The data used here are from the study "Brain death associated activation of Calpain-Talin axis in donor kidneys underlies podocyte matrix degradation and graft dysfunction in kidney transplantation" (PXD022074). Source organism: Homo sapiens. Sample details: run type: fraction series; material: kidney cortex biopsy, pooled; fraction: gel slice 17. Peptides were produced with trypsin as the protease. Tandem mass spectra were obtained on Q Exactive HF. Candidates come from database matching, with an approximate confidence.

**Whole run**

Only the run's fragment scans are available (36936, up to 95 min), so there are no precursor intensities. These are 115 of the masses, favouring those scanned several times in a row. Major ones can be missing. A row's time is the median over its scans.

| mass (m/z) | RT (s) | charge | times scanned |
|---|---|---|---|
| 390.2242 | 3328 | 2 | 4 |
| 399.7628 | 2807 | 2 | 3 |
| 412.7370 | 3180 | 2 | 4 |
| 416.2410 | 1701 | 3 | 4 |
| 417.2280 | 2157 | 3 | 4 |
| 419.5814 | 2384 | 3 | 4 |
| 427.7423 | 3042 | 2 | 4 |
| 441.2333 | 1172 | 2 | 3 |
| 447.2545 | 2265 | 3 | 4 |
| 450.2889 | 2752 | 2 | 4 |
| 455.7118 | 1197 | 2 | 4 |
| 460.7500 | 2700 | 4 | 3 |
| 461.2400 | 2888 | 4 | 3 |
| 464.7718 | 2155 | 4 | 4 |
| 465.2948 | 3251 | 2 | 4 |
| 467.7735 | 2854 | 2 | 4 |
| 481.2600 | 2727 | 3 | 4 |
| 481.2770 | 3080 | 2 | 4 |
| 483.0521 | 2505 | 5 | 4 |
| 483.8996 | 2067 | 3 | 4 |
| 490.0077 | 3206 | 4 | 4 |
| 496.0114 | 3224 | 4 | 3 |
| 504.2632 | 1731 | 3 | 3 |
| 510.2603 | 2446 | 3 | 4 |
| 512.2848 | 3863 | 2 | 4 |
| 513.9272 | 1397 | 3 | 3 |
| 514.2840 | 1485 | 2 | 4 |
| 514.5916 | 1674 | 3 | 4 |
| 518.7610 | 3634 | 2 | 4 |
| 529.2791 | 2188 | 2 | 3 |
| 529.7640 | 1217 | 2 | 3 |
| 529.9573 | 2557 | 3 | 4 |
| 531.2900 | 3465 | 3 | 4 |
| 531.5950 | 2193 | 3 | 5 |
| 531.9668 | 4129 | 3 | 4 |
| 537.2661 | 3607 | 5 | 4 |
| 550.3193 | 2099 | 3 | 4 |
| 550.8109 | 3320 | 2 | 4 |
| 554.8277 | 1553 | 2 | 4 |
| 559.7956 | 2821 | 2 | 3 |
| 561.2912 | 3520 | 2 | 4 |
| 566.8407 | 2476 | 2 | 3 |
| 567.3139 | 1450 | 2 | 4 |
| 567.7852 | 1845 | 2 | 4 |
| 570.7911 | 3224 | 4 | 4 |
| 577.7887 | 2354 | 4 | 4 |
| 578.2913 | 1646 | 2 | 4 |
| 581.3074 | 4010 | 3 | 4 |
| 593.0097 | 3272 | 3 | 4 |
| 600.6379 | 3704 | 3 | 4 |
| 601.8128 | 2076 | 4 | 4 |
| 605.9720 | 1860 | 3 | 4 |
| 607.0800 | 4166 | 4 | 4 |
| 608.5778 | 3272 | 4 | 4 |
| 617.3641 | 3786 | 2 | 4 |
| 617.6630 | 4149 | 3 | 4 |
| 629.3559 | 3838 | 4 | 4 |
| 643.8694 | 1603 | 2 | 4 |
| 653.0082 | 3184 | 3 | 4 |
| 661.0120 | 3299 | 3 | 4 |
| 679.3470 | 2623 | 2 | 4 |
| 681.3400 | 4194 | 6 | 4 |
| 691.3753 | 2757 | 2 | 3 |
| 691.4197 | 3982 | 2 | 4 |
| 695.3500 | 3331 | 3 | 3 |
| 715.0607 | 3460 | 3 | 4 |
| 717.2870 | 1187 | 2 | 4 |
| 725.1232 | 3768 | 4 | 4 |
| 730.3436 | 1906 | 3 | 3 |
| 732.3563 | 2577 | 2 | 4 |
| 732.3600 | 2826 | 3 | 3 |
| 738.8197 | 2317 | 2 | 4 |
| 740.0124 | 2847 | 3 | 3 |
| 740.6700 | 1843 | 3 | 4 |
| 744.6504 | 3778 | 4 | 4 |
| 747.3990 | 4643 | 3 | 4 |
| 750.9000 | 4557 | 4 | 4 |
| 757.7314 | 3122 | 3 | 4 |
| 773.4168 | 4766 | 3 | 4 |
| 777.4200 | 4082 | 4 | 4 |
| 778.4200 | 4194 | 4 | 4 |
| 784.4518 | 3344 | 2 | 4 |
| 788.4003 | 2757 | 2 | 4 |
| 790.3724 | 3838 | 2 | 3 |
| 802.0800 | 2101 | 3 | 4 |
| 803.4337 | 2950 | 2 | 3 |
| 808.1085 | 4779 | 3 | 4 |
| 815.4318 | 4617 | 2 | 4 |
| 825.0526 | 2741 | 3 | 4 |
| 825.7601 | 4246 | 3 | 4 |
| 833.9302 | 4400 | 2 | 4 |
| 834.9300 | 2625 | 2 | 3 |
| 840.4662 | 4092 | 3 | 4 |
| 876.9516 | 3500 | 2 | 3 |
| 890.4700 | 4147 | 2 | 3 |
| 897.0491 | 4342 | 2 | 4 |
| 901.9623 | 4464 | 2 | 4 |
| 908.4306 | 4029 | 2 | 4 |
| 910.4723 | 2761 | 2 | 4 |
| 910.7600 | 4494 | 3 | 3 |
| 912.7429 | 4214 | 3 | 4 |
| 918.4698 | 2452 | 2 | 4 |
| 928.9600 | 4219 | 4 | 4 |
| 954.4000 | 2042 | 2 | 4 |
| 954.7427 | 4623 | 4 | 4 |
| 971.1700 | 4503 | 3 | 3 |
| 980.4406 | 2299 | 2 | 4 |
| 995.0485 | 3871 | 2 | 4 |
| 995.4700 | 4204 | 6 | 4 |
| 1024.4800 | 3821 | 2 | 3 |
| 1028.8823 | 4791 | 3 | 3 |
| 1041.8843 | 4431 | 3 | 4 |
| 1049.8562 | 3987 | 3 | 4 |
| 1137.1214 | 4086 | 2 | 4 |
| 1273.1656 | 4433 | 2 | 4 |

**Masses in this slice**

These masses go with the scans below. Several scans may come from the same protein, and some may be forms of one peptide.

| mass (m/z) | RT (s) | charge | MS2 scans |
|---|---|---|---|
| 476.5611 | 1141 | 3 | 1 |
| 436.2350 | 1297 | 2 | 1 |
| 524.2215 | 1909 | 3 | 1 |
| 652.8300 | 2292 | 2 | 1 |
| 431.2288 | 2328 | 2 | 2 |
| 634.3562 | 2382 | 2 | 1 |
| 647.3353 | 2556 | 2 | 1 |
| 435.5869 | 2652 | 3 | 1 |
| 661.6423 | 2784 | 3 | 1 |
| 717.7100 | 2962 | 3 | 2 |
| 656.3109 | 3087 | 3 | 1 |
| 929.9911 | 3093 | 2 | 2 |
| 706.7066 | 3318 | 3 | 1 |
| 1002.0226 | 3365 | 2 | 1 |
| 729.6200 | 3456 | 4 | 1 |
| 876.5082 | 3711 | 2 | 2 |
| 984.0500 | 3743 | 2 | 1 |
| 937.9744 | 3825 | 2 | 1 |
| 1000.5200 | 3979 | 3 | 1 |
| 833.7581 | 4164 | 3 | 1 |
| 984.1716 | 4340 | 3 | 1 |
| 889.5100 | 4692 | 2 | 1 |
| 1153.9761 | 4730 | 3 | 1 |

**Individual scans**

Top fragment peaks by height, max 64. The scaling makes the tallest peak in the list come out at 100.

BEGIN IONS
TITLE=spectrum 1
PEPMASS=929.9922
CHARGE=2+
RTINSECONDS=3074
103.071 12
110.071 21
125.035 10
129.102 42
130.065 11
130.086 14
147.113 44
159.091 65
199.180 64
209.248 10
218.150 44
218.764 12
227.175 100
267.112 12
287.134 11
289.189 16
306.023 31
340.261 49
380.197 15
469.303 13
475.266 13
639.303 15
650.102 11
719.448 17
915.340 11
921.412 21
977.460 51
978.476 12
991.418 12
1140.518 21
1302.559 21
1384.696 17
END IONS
What each peak is:
147.113 y1
218.150 y2
289.189 y3
475.266 y4
977.460 y9
1140.518 y10
639.303 y11 2+
227.175 b2
340.261 b3
719.448 b6
1384.696 b12
129.102 y1-H2O
130.086 y1-NH3
199.180 a2
287.134 int(SQA)
380.197 int(LEH)
469.303 int(IILE)
110.071 immonium H
159.091 immonium W
Interpretation: LIILEHYSQASEWAAK
Estimated probability: 99%

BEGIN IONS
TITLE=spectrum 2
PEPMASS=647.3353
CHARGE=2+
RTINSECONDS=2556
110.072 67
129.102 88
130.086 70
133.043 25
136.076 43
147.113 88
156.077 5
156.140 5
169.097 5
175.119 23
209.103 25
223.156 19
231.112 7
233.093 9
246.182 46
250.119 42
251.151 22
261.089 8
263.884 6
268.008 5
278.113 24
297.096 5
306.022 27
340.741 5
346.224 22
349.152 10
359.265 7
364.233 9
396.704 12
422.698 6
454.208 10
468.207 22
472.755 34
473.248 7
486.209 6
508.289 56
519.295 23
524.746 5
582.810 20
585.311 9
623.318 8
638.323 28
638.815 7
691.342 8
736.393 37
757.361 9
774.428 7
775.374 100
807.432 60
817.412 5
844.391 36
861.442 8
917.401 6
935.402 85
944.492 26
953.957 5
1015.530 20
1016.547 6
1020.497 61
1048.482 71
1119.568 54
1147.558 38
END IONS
What each peak is:
147.113 y1
246.182 y2
359.265 y3
519.295 y4
691.342 y6
861.442 y8
582.810 y10 2+
775.374 b7
935.402 b8
468.207 b8 2+
1048.482 b9
524.746 b9 2+
1147.558 b10
129.102 y1-H2O
130.086 y1-NH3
585.311 b5-H2O
757.361 b7-H2O
917.401 b8-H2O
1020.497 a9
638.323 prec-H2O 2+
638.815 prec-NH3 2+
133.043 immonium C(cam)
Interpretation: EFRGLGDC[+57.0215]LVK
Estimated probability: 99%

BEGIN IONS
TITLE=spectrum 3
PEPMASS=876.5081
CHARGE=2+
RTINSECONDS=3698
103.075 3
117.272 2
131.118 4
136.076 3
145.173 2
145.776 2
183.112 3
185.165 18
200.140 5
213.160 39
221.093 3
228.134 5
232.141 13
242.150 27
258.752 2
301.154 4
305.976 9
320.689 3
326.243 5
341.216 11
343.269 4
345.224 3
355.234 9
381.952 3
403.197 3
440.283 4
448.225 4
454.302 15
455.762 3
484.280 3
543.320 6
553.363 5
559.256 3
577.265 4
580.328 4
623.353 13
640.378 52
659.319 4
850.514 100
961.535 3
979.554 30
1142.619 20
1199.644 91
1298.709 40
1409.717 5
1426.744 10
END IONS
What each peak is:
232.141 y2
345.224 y3
543.320 y5
640.378 y6
850.514 y8
979.554 y9
1142.619 y10
1199.644 y11
1298.709 y12
213.160 b2
326.243 b3
454.302 b4
553.363 b5
623.353 y6-NH3
961.535 y9-H2O
185.165 a2
200.140 int(QV-CO)
221.093 int(GY)
228.134 int(QV)
242.150 int(IQ)
341.216 int(IQV)
355.234 int(LIQ)
136.076 immonium Y
Interpretation: VLIQVGYEPLPPTIGR
Estimated probability: 99%

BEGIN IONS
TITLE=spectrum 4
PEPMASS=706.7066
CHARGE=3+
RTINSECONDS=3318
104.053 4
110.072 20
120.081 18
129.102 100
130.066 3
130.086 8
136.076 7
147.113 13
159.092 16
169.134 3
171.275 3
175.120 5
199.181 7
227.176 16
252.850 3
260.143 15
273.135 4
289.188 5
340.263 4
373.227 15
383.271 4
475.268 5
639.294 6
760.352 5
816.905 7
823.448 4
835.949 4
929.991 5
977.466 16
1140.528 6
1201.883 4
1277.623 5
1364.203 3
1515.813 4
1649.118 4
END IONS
Against scan 1, this peptide measures about 259.13 Da heavier. Shared peaks include that scan's y1, y3, y4, y9, y10 and y11 2+.
What each peak is:
147.113 y1
289.188 y3
475.268 y4
977.466 y9
1140.528 y10
639.294 y11 2+
760.352 y13 2+
816.905 y14 2+
929.991 y16 2+
260.143 b2
373.227 b3
129.102 y1-H2O
130.086 y1-NH3
199.181 int(LI-CO)
227.176 int(LI)
104.053 immonium M
110.072 immonium H
136.076 immonium Y
159.092 immonium W
Interpretation: MKLIILEHYSQASEWAAK
Estimated probability: 99%

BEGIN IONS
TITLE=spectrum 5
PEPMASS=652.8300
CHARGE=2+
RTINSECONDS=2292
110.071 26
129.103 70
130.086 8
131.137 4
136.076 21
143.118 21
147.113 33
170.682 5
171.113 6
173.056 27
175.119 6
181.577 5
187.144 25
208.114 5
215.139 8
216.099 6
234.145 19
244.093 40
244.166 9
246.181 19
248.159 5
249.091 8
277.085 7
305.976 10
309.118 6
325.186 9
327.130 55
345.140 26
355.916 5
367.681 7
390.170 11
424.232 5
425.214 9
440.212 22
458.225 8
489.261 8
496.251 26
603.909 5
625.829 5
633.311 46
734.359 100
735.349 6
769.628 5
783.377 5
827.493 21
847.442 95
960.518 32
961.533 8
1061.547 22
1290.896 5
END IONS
What each peak is:
175.119 y1
425.214 y3
496.251 y4
633.311 y5
734.359 y6
367.681 y6 2+
847.442 y7
960.518 y8
173.056 b2
244.093 b3
345.140 b4
458.225 b5
327.130 b4-H2O
440.212 b5-H2O
216.099 a3
187.144 int(TI-CO)
215.139 int(TI)
110.071 immonium H
136.076 immonium Y
Interpretation: DGATILTHAYSR
Estimated probability: 90%

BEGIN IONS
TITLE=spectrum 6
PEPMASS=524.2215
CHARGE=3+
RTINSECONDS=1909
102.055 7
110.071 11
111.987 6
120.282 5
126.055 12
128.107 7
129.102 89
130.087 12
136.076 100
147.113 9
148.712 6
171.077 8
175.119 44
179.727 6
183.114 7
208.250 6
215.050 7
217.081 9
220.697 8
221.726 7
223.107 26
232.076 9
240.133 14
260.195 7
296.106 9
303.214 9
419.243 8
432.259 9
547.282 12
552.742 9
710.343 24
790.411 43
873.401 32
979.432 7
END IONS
What each peak is:
175.119 y1
303.214 y2
432.259 y3
547.282 y4
710.343 y5
873.401 y6
552.742 y8 2+
217.081 b2
102.055 a1
232.076 int(AC[+57.0215])
136.076 immonium Y
Interpretation: ESSYAC[+57.0215]YYDEKR
Estimated probability: 99%

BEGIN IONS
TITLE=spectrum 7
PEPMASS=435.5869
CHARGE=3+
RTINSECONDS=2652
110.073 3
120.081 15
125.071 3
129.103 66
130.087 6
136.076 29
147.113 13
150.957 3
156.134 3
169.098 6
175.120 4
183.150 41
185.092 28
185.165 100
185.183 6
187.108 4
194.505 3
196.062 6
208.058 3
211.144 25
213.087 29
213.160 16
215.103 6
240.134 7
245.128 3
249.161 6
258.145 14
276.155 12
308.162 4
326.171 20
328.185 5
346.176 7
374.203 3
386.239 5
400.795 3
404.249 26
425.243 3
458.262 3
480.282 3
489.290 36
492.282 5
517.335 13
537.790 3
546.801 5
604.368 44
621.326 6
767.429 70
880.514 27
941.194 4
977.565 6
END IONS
What each peak is:
147.113 y1
276.155 y2
404.249 y3
517.335 y4
604.368 y5
767.429 y6
880.514 y7
977.565 y8
489.290 y8 2+
546.801 y9 2+
213.160 b2
328.185 b3
425.243 b4
129.103 y1-H2O
130.087 y1-NH3
258.145 y2-H2O
386.239 y3-H2O
480.282 y8-H2O 2+
537.790 y9-H2O 2+
185.165 a2
183.150 int(PL-CO)
185.092 int(DP-CO)
187.108 int(VD-CO)
211.144 int(PL)
213.087 int(DP)
215.103 int(VD)
326.171 int(DPL)
458.262 int(SIKE)
492.282 int(YSIK)
136.076 immonium Y
Interpretation: LVDPLYSIKEK
Estimated probability: 99%

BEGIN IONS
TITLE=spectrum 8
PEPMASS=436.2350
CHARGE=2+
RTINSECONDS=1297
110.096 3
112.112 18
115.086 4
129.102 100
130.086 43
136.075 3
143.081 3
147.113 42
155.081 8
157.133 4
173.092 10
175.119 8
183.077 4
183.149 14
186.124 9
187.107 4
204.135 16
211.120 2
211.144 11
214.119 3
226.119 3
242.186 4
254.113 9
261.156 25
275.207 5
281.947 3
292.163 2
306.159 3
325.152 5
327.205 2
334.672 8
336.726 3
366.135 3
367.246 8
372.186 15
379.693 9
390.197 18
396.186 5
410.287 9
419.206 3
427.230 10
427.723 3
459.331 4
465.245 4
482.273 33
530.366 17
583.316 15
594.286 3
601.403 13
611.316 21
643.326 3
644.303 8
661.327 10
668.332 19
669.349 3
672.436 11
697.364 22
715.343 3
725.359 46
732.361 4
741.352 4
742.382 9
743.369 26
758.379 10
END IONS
What each peak is:
147.113 y1
204.135 y2
261.156 y3
390.197 y4
661.327 y6
732.361 y7
211.144 b2
367.246 b3
482.273 b4
611.316 b5
306.159 b5 2+
668.332 b6
334.672 b6 2+
725.359 b7
129.102 y1-H2O
130.086 y1-NH3
186.124 y2-H2O
187.107 y2-NH3
372.186 y4-H2O
643.326 y6-H2O
644.303 y6-NH3
715.343 y7-NH3
465.245 b4-NH3
594.286 b5-NH3
112.112 a1
183.149 a2
583.316 a5
697.364 a7
427.230 prec-H2O 2+
427.723 prec-NH3 2+
Interpretation: [+26.0157]-IARDEGGK
Estimated probability: 70%
Close rivals: something else 30%

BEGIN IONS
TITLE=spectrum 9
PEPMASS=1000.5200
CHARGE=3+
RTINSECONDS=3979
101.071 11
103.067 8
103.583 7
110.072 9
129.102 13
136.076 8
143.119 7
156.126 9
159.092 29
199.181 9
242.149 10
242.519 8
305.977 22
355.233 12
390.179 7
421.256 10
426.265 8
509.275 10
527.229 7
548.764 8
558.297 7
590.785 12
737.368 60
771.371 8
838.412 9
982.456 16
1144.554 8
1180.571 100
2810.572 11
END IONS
What each peak is:
527.229 y4
737.368 y6
838.412 y7
982.456 y9
1180.571 y11
590.785 y11 2+
355.233 b3
129.102 y1-H2O
199.181 a2
242.149 int(IQ)
390.179 int(QFN)
509.275 int(PGPEK)
101.071 immonium Q
136.076 immonium Y
Interpretation: IIQFNPGPEKYFTLGLPTGSTPLGC[+57.0215]YK isolated at M+1
Estimated probability: 55%
Close rivals: something else 45%

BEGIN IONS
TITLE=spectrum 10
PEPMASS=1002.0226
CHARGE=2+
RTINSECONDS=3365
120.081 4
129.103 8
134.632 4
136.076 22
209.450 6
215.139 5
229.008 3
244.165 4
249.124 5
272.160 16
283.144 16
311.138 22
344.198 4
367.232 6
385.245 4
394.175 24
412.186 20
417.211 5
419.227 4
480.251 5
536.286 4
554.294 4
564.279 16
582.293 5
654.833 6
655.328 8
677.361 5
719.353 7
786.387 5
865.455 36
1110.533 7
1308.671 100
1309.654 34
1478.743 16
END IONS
What each peak is:
655.328 y5
865.455 y7
1308.671 y12
654.833 y12 2+
1478.743 y14
311.138 b2
412.186 b3
582.293 b5
129.103 y1-H2O
394.175 b3-H2O
564.279 b5-H2O
677.361 b6-H2O
283.144 a2
554.294 a5
215.139 int(TL)
249.124 int(FT)
272.160 int(TLG)
385.245 int(TLGL)
419.227 int(FTLG)
719.353 int(PLGC[+57.0215]YK)
120.081 immonium F
136.076 immonium Y
Interpretation: YFTLGLPTGSTPLGC[+57.0215]YKK
Estimated probability: 90%

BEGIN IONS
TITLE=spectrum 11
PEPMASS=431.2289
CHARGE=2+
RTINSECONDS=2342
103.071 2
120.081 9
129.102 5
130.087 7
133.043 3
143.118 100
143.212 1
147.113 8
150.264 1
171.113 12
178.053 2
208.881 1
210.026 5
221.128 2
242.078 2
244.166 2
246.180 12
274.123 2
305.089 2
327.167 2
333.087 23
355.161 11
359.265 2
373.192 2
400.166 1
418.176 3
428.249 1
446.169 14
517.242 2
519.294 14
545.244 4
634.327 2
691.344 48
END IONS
Compared with scan 2, this peptide measures about 432.21 Da lighter. Shared peaks include scan 2's y1, y2, y3, y4 and y6.
What each peak is:
147.113 y1
246.180 y2
359.265 y3
519.294 y4
634.327 y5
691.344 y6
171.113 b2
129.102 y1-H2O
130.087 y1-NH3
143.118 a2
274.123 int(C[+57.0215]L)
333.087 int(GDC[+57.0215])
373.192 int(C[+57.0215]LV)
446.169 int(LGDC[+57.0215])
133.043 immonium C(cam)
Interpretation: GLGDC[+57.0215]LVK
Estimated probability: 99%

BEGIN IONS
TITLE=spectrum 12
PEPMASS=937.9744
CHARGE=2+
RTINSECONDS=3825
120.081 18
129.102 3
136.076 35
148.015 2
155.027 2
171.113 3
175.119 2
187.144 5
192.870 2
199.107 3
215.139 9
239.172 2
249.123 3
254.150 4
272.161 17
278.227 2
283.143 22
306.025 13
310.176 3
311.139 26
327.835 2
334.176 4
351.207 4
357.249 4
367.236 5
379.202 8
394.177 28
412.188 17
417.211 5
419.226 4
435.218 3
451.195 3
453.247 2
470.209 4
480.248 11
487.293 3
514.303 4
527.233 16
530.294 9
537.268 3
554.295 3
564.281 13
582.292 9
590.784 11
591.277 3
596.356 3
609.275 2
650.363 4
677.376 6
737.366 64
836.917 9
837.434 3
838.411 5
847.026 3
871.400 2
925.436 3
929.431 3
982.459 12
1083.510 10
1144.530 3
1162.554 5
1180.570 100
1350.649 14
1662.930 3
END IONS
Compared with scan 10, the neutral mass is about 128.10 Da lighter. Recurring here: scan 10's b2, b3 and b5. Moved by the same mass, divided by the ion's charge: that scan's y5 to 527.233 (y4 here), y7 to 737.366 (y6 here), y12 to 1180.570 (y11 here), y12 2+ to 590.784 (y11 2+ here), y14 to 1350.649 (y13 here).
What each peak is:
310.176 y2
470.209 y3
527.233 y4
737.366 y6
838.411 y7
925.436 y8
982.459 y9
1083.510 y10
1180.570 y11
590.784 y11 2+
1350.649 y13
311.139 b2
412.188 b3
582.292 b5
129.102 y1-H2O
1162.554 y11-H2O
394.177 b3-H2O
564.281 b5-H2O
677.376 b6-H2O
283.143 a2
554.295 a5
171.113 int(LG)
187.144 int(TL-CO)
199.107 int(PT)
215.139 int(TL)
249.123 int(FT)
254.150 int(TLG-H2O)
272.161 int(TLG)
419.226 int(FTLG)
120.081 immonium F
136.076 immonium Y
Interpretation: YFTLGLPTGSTPLGC[+57.0215]YK
Estimated probability: 99%

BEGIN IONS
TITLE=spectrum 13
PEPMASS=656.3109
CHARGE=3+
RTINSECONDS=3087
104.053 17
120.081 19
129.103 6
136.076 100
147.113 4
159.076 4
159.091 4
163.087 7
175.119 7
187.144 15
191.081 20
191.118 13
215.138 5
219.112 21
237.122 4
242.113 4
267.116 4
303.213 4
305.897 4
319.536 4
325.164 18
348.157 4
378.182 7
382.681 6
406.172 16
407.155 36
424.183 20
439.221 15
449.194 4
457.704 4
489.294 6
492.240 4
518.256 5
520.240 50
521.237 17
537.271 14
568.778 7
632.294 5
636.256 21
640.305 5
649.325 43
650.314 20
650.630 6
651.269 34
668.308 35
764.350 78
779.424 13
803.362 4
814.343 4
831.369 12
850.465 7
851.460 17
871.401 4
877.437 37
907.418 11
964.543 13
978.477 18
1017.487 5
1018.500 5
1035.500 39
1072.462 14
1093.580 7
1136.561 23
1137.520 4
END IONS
What each peak is:
147.113 y1
303.213 y2
489.294 y3
649.325 y4
325.164 y4 2+
764.350 y5
382.681 y5 2+
877.437 y6
439.221 y6 2+
978.477 y7
1035.500 y8
518.256 y8 2+
1136.561 y9
568.778 y9 2+
650.314 y10 2+
424.183 b4
537.271 b5
668.308 b6
831.369 b7
129.103 y1-H2O
632.294 y4-NH3
1017.487 y8-H2O
406.172 b4-H2O
407.155 b4-NH3
520.240 b5-NH3
651.269 b6-NH3
814.343 b7-NH3
457.704 b8-H2O 2+
1072.462 b10-H2O
650.630 prec-NH3 3+
159.076 int(GT)
187.144 int(TL-CO)
215.138 int(TL)
104.053 immonium M
136.076 immonium Y
159.091 immonium W
Interpretation: KGTDIMYTGTLDC[+57.0215]WRK plus a sodium ion in place of a proton (+21.982 Da), site not determined
Estimated probability: 90%

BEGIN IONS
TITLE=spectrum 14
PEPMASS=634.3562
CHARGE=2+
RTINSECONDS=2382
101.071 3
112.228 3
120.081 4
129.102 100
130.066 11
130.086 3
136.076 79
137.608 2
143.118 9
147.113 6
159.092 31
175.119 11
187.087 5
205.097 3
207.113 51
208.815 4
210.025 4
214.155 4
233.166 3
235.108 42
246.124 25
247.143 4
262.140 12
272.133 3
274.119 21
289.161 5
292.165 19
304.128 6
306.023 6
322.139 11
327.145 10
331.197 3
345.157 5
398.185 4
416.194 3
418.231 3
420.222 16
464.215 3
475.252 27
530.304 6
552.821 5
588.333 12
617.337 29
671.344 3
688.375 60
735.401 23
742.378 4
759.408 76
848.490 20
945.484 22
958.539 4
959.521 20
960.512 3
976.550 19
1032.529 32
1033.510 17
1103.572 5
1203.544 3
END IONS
What each peak is:
147.113 y1
262.140 y2
418.231 y4
475.252 y5
588.333 y6
735.401 y7
848.490 y8
976.550 y9
552.821 y10 2+
292.165 b2
420.222 b3
129.102 y1-H2O
130.086 y1-NH3
958.539 y9-H2O
959.521 y9-NH3
1103.572 b10-H2O
101.071 immonium Q
120.081 immonium F
136.076 immonium Y
Interpretation: YKQIFLGGVDK
Estimated probability: 99%

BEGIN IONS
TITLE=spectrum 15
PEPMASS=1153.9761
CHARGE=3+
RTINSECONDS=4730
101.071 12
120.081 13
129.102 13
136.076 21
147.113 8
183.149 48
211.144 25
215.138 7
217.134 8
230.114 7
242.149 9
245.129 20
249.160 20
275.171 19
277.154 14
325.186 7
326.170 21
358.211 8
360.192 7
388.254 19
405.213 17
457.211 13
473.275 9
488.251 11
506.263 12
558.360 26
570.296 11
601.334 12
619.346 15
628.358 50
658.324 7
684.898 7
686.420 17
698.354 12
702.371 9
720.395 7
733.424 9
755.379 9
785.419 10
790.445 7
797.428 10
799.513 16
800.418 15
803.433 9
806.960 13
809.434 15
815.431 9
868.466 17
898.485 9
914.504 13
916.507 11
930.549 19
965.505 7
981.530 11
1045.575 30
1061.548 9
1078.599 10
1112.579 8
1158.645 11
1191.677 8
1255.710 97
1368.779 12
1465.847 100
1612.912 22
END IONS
What each peak is:
147.113 y1
275.171 y3
388.254 y4
558.360 y6
686.420 y7
799.513 y8
930.549 y9
1045.575 y10
1158.645 y11
1255.710 y12
628.358 y12 2+
1368.779 y13
684.898 y13 2+
1465.847 y14
733.424 y14 2+
1612.912 y15
806.960 y15 2+
277.154 b2
405.213 b3
506.263 b4
619.346 b5
720.395 b6
129.102 y1-H2O
488.251 b4-H2O
601.334 b5-H2O
803.433 b7-H2O
916.507 b8-H2O
809.434 b15-H2O 2+
249.160 a2
183.149 int(PL-CO)
211.144 int(PL)
215.138 int(TL)
217.134 int(FP-CO)
230.114 int(QT)
242.149 int(LQ)
245.129 int(FP)
326.170 int(PID)
358.211 int(FPL)
457.211 int(PIDM)
570.296 int(PIDML)
698.354 int(PIDMLQ)
101.071 immonium Q
120.081 immonium F
136.076 immonium Y
Interpretation: YLQTLTTIAAEKNSTIVFPLPIDMLQGIIGAK
Estimated probability: 99%

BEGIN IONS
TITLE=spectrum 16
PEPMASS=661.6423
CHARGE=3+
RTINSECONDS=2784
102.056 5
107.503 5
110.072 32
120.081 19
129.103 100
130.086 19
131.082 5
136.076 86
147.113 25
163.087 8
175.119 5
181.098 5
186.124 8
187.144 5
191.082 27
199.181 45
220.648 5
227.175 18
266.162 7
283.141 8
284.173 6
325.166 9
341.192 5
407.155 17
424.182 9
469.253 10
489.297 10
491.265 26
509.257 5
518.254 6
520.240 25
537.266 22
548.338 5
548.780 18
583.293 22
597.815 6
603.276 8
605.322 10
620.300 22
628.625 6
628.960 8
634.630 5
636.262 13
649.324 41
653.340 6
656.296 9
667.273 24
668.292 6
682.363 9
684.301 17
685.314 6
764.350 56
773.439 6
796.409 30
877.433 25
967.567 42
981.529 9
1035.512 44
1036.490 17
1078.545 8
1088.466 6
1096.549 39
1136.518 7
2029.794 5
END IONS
Relative to scan 13, this peptide measures about 15.99 Da heavier. The peaks in common include that scan's y1, y3, y4, y4 2+, y5, y6, y8 and y8 2+. Shifted by that mass: that scan's b6 to 684.301.
What each peak is:
147.113 y1
489.297 y3
649.324 y4
325.166 y4 2+
764.350 y5
877.433 y6
1035.512 y8
518.254 y8 2+
186.124 b2
424.182 b4
537.266 b5
684.301 b6
129.103 y1-H2O
130.086 y1-NH3
509.257 y8-H2O 2+
407.155 b4-NH3
520.240 b5-NH3
620.300 b6-CH4SO
667.273 b6-NH3
1088.466 b10-H2O
136.076 immonium Y
Interpretation: KGTDIM[+15.9949]YTGTLDC[+57.0215]WRK with a sodium ion in place of a proton (+21.982 Da) (unlocalised)
Estimated probability: 90%

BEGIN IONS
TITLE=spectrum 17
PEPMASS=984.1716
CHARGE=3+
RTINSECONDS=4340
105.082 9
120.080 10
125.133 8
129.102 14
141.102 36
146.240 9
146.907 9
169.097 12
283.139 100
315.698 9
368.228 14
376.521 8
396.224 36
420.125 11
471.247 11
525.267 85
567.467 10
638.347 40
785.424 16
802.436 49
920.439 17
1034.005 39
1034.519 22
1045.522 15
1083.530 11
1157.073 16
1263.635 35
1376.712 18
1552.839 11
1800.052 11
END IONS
What each peak is:
802.436 y8
1045.522 y10
1263.635 y12
1376.712 y13
920.439 y18 2+
1034.005 y21 2+
1083.530 y22 2+
1157.073 y23 2+
169.097 b2
283.139 b4
396.224 b5
525.267 b6
638.347 b7
785.424 b8
141.102 a2
368.228 a5
120.080 immonium F
Interpretation: [+26.0157]-AAGGIELFVGGIGPDGHIAFNEPGSSLVSR
Estimated probability: 40%
Close rivals: something else 60%

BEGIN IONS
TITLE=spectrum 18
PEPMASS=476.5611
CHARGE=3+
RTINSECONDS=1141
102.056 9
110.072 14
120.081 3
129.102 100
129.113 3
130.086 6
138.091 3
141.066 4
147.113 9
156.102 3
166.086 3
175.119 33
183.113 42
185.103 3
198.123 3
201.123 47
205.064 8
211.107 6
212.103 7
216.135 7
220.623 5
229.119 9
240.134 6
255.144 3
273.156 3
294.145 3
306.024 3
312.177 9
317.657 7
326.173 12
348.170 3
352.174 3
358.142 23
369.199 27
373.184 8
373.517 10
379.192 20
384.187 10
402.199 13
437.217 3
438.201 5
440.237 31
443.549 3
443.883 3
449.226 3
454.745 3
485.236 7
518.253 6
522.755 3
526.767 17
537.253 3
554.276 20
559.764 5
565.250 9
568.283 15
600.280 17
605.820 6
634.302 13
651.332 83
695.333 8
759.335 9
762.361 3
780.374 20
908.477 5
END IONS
What each peak is:
175.119 y1
312.177 y2
369.199 y3
185.103 y3 2+
440.237 y4
220.623 y4 2+
554.276 y5
651.332 y6
326.173 y6 2+
780.374 y7
908.477 y8
454.745 y8 2+
526.767 y10 2+
600.280 y11 2+
229.119 b2
352.174 y3-NH3
537.253 y5-NH3
634.302 y6-NH3
317.657 y6-NH3 2+
762.361 y7-H2O
518.253 y10-NH3 2+
568.283 y11-CH4SO 2+
211.107 b2-H2O
358.142 b3-H2O
759.335 b7-H2O
102.056 a1
201.123 a2
198.123 int(SK-H2O)
205.064 int(M[+15.9949]G)
212.103 int(PN)
216.135 int(SK)
255.144 int(GSK-H2O)
273.156 int(GSK)
402.199 int(GSKE)
110.072 immonium H
129.113 immonium R
Interpretation: EVM[+15.9949]GSKEPNAGHR
Estimated probability: 99%

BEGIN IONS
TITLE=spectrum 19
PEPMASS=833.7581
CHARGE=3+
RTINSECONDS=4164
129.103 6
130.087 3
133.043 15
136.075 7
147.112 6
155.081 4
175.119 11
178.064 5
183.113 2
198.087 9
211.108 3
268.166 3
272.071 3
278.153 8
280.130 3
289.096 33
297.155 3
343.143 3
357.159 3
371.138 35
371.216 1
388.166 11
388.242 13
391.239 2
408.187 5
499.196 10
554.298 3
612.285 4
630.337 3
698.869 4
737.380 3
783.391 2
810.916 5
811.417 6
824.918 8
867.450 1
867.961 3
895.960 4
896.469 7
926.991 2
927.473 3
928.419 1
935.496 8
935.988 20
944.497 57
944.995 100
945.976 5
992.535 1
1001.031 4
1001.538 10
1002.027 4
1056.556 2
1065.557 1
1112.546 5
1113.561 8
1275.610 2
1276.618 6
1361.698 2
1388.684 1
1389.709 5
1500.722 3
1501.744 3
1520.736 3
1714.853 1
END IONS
What each peak is:
175.119 y1
388.242 y3
737.380 y13 2+
810.916 y14 2+
867.450 y15 2+
895.960 y16 2+
944.497 y17 2+
1001.031 y18 2+
211.108 b2
371.138 b3
499.196 b4
612.285 b5
1276.618 b11
371.216 y3-NH3
935.496 y17-H2O 2+
935.988 y17-NH3 2+
992.535 y18-NH3 2+
1056.556 y19-NH3 2+
183.113 a2
343.143 a3
155.081 int(PG)
268.166 int(LPG)
289.096 int(C[+57.0215]Q)
388.166 int(VC[+57.0215]Q)
133.043 immonium C(cam)
136.075 immonium Y
811.417 y14 2+ iso1
896.469 y16 2+ iso1
944.995 y17 2+ iso1
Interpretation: [-17.0265]-QVC[+57.0215]QLPGLFSYAQHIASIDGRR
Estimated probability: 99%

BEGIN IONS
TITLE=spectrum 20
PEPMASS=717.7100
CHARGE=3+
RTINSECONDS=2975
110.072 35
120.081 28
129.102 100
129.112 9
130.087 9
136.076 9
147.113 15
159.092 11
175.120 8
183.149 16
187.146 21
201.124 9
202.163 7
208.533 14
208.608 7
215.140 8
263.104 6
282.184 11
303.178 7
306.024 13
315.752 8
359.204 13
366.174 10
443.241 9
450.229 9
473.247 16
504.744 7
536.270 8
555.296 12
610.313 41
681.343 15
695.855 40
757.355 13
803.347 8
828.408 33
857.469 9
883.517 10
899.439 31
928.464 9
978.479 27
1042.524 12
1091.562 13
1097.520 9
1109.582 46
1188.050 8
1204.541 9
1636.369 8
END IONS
What each peak is:
175.120 y1
359.204 y3
473.247 y4
610.313 y5
681.343 y6
828.408 y7
899.439 y8
450.229 y8 2+
1109.582 y10
555.296 y10 2+
443.241 b3
757.355 b6
1042.524 b9
1091.562 y10-H2O
282.184 int(PLA)
110.072 immonium H
120.081 immonium F
129.112 immonium R
159.092 immonium W
Interpretation: KWQAQDLATPLAFAHNPSR
Estimated probability: 99%

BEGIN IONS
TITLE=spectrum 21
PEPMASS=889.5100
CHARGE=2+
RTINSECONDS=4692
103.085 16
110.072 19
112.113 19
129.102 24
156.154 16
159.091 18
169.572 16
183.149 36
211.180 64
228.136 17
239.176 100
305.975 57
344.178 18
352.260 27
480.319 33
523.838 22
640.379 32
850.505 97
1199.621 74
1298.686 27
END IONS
What each peak is:
640.379 y6
850.505 y8
239.176 b2
352.260 b3
480.319 b4
211.180 a2
228.136 int(QV)
Interpretation: [+26.0157]-VLIQVGYEPLPPTIGR
Estimated probability: 40%
Close rivals: something else 60%

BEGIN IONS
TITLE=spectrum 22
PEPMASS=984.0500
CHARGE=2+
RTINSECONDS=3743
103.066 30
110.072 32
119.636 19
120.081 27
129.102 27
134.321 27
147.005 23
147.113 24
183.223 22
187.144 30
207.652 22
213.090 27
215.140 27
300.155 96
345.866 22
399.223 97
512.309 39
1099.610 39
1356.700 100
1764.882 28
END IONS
What each peak is:
147.113 y1
1099.610 y11
1356.700 y14
300.155 b3
399.223 b4
512.309 b5
129.102 y1-H2O
Interpretation: ADLVIVGAEGVVENGGIINK
Estimated probability: 90%

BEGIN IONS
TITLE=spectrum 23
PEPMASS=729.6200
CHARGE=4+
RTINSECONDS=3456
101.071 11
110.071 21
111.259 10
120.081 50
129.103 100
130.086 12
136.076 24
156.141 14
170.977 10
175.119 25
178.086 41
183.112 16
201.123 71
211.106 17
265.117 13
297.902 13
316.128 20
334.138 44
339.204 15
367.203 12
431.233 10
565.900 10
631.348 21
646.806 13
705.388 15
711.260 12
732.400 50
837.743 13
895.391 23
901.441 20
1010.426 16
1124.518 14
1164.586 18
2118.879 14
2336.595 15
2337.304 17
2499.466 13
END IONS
What each peak is: no ion series assigned
Interpretation: unassigned

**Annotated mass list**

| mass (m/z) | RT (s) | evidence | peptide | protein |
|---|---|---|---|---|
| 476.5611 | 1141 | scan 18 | EVM[+15.9949]GSKEPNAGHR | SIRT5 |
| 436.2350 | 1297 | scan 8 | [+26.0157]-IARDEGGK (uncertain) | SLC25A5, if the peptide is right |
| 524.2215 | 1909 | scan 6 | ESSYAC[+57.0215]YYDEKR | LGMN |
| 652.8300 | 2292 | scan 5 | DGATILTHAYSR | EIF2B1 |
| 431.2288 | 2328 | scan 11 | GLGDC[+57.0215]LVK | SLC25A5 (or a close relative) |
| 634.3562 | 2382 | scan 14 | YKQIFLGGVDK | SLC25A5 (or a close relative) |
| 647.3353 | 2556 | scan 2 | EFRGLGDC[+57.0215]LVK | SLC25A5 (or a close relative) |
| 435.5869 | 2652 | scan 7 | LVDPLYSIKEK | GNPDA1 |
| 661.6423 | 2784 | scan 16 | KGTDIM[+15.9949]YTGTLDC[+57.0215]WRK with a sodium ion in place of a proton (+21.982 Da); the site is not settled | SLC25A5 |
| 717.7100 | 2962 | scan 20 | KWQAQDLATPLAFAHNPSR | SIRT5 |
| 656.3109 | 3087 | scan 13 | KGTDIMYTGTLDC[+57.0215]WRK plus a sodium ion in place of a proton (+21.982 Da), site not determined | SLC25A5 |
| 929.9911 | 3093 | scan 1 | LIILEHYSQASEWAAK | GNPDA1 |
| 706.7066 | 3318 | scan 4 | MKLIILEHYSQASEWAAK | GNPDA1 |
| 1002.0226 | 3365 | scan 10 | YFTLGLPTGSTPLGC[+57.0215]YKK | GNPDA1 (or a close relative) |
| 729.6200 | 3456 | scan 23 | unknown | - |
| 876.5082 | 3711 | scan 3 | VLIQVGYEPLPPTIGR | MTCH2 |
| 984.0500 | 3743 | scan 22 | ADLVIVGAEGVVENGGIINK | EIF2B1 |
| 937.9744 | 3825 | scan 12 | YFTLGLPTGSTPLGC[+57.0215]YK | GNPDA1 (or a close relative) |
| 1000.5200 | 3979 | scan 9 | IIQFNPGPEKYFTLGLPTGSTPLGC[+57.0215]YK isolated at M+1 (uncertain) | GNPDA1, if the peptide is right |
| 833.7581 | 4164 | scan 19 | [-17.0265]-QVC[+57.0215]QLPGLFSYAQHIASIDGRR | MTCH2 |
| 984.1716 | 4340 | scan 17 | [+26.0157]-AAGGIELFVGGIGPDGHIAFNEPGSSLVSR (only a guess) | GNPDA1, if the peptide is right |
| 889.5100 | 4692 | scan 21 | [+26.0157]-VLIQVGYEPLPPTIGR (only a guess) | MTCH2, if the peptide is right |
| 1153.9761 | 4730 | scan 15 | YLQTLTTIAAEKNSTIVFPLPIDMLQGIIGAK | STOM |

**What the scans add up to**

- Scans 1, 4, 7, 10 and 12: 5 peptides of Glucosamine-6-phosphate deaminase 1 (GNPDA1, P46926). These scans cover residues 1-18, 34-51 and 265-275 of its 289 residues. 2 of the peptides could also come from a close relative. Scans 9 and 17 may belong here too.
- Scans 2, 11, 13, 14 and 16: 4 peptides of ADP/ATP translocase 2 (SLC25A5, P05141). These scans cover residues 95-105, 153-163 and 245-260 of its 298 residues. 3 of the peptides could also come from a close relative. Scan 8 may belong here too.
- Scans 3 and 19: 2 peptides of Mitochondrial carrier homolog 2 (MTCH2, Q9Y6C9). These scans cover residues 26-41 and 47-68 of its 303 residues. Scan 21 may belong here too.
- Scans 5 and 22: 2 peptides of Translation initiation factor eIF2B subunit alpha (EIF2B1, Q14232). These scans cover residues 121-132 and 190-209 of its 305 residues.
- Scans 18 and 20: 2 peptides of NAD-dependent protein deacylase sirtuin-5, mitochondrial (SIRT5, Q9NXA8). These scans cover residues 79-97 and 107-119 of its 310 residues.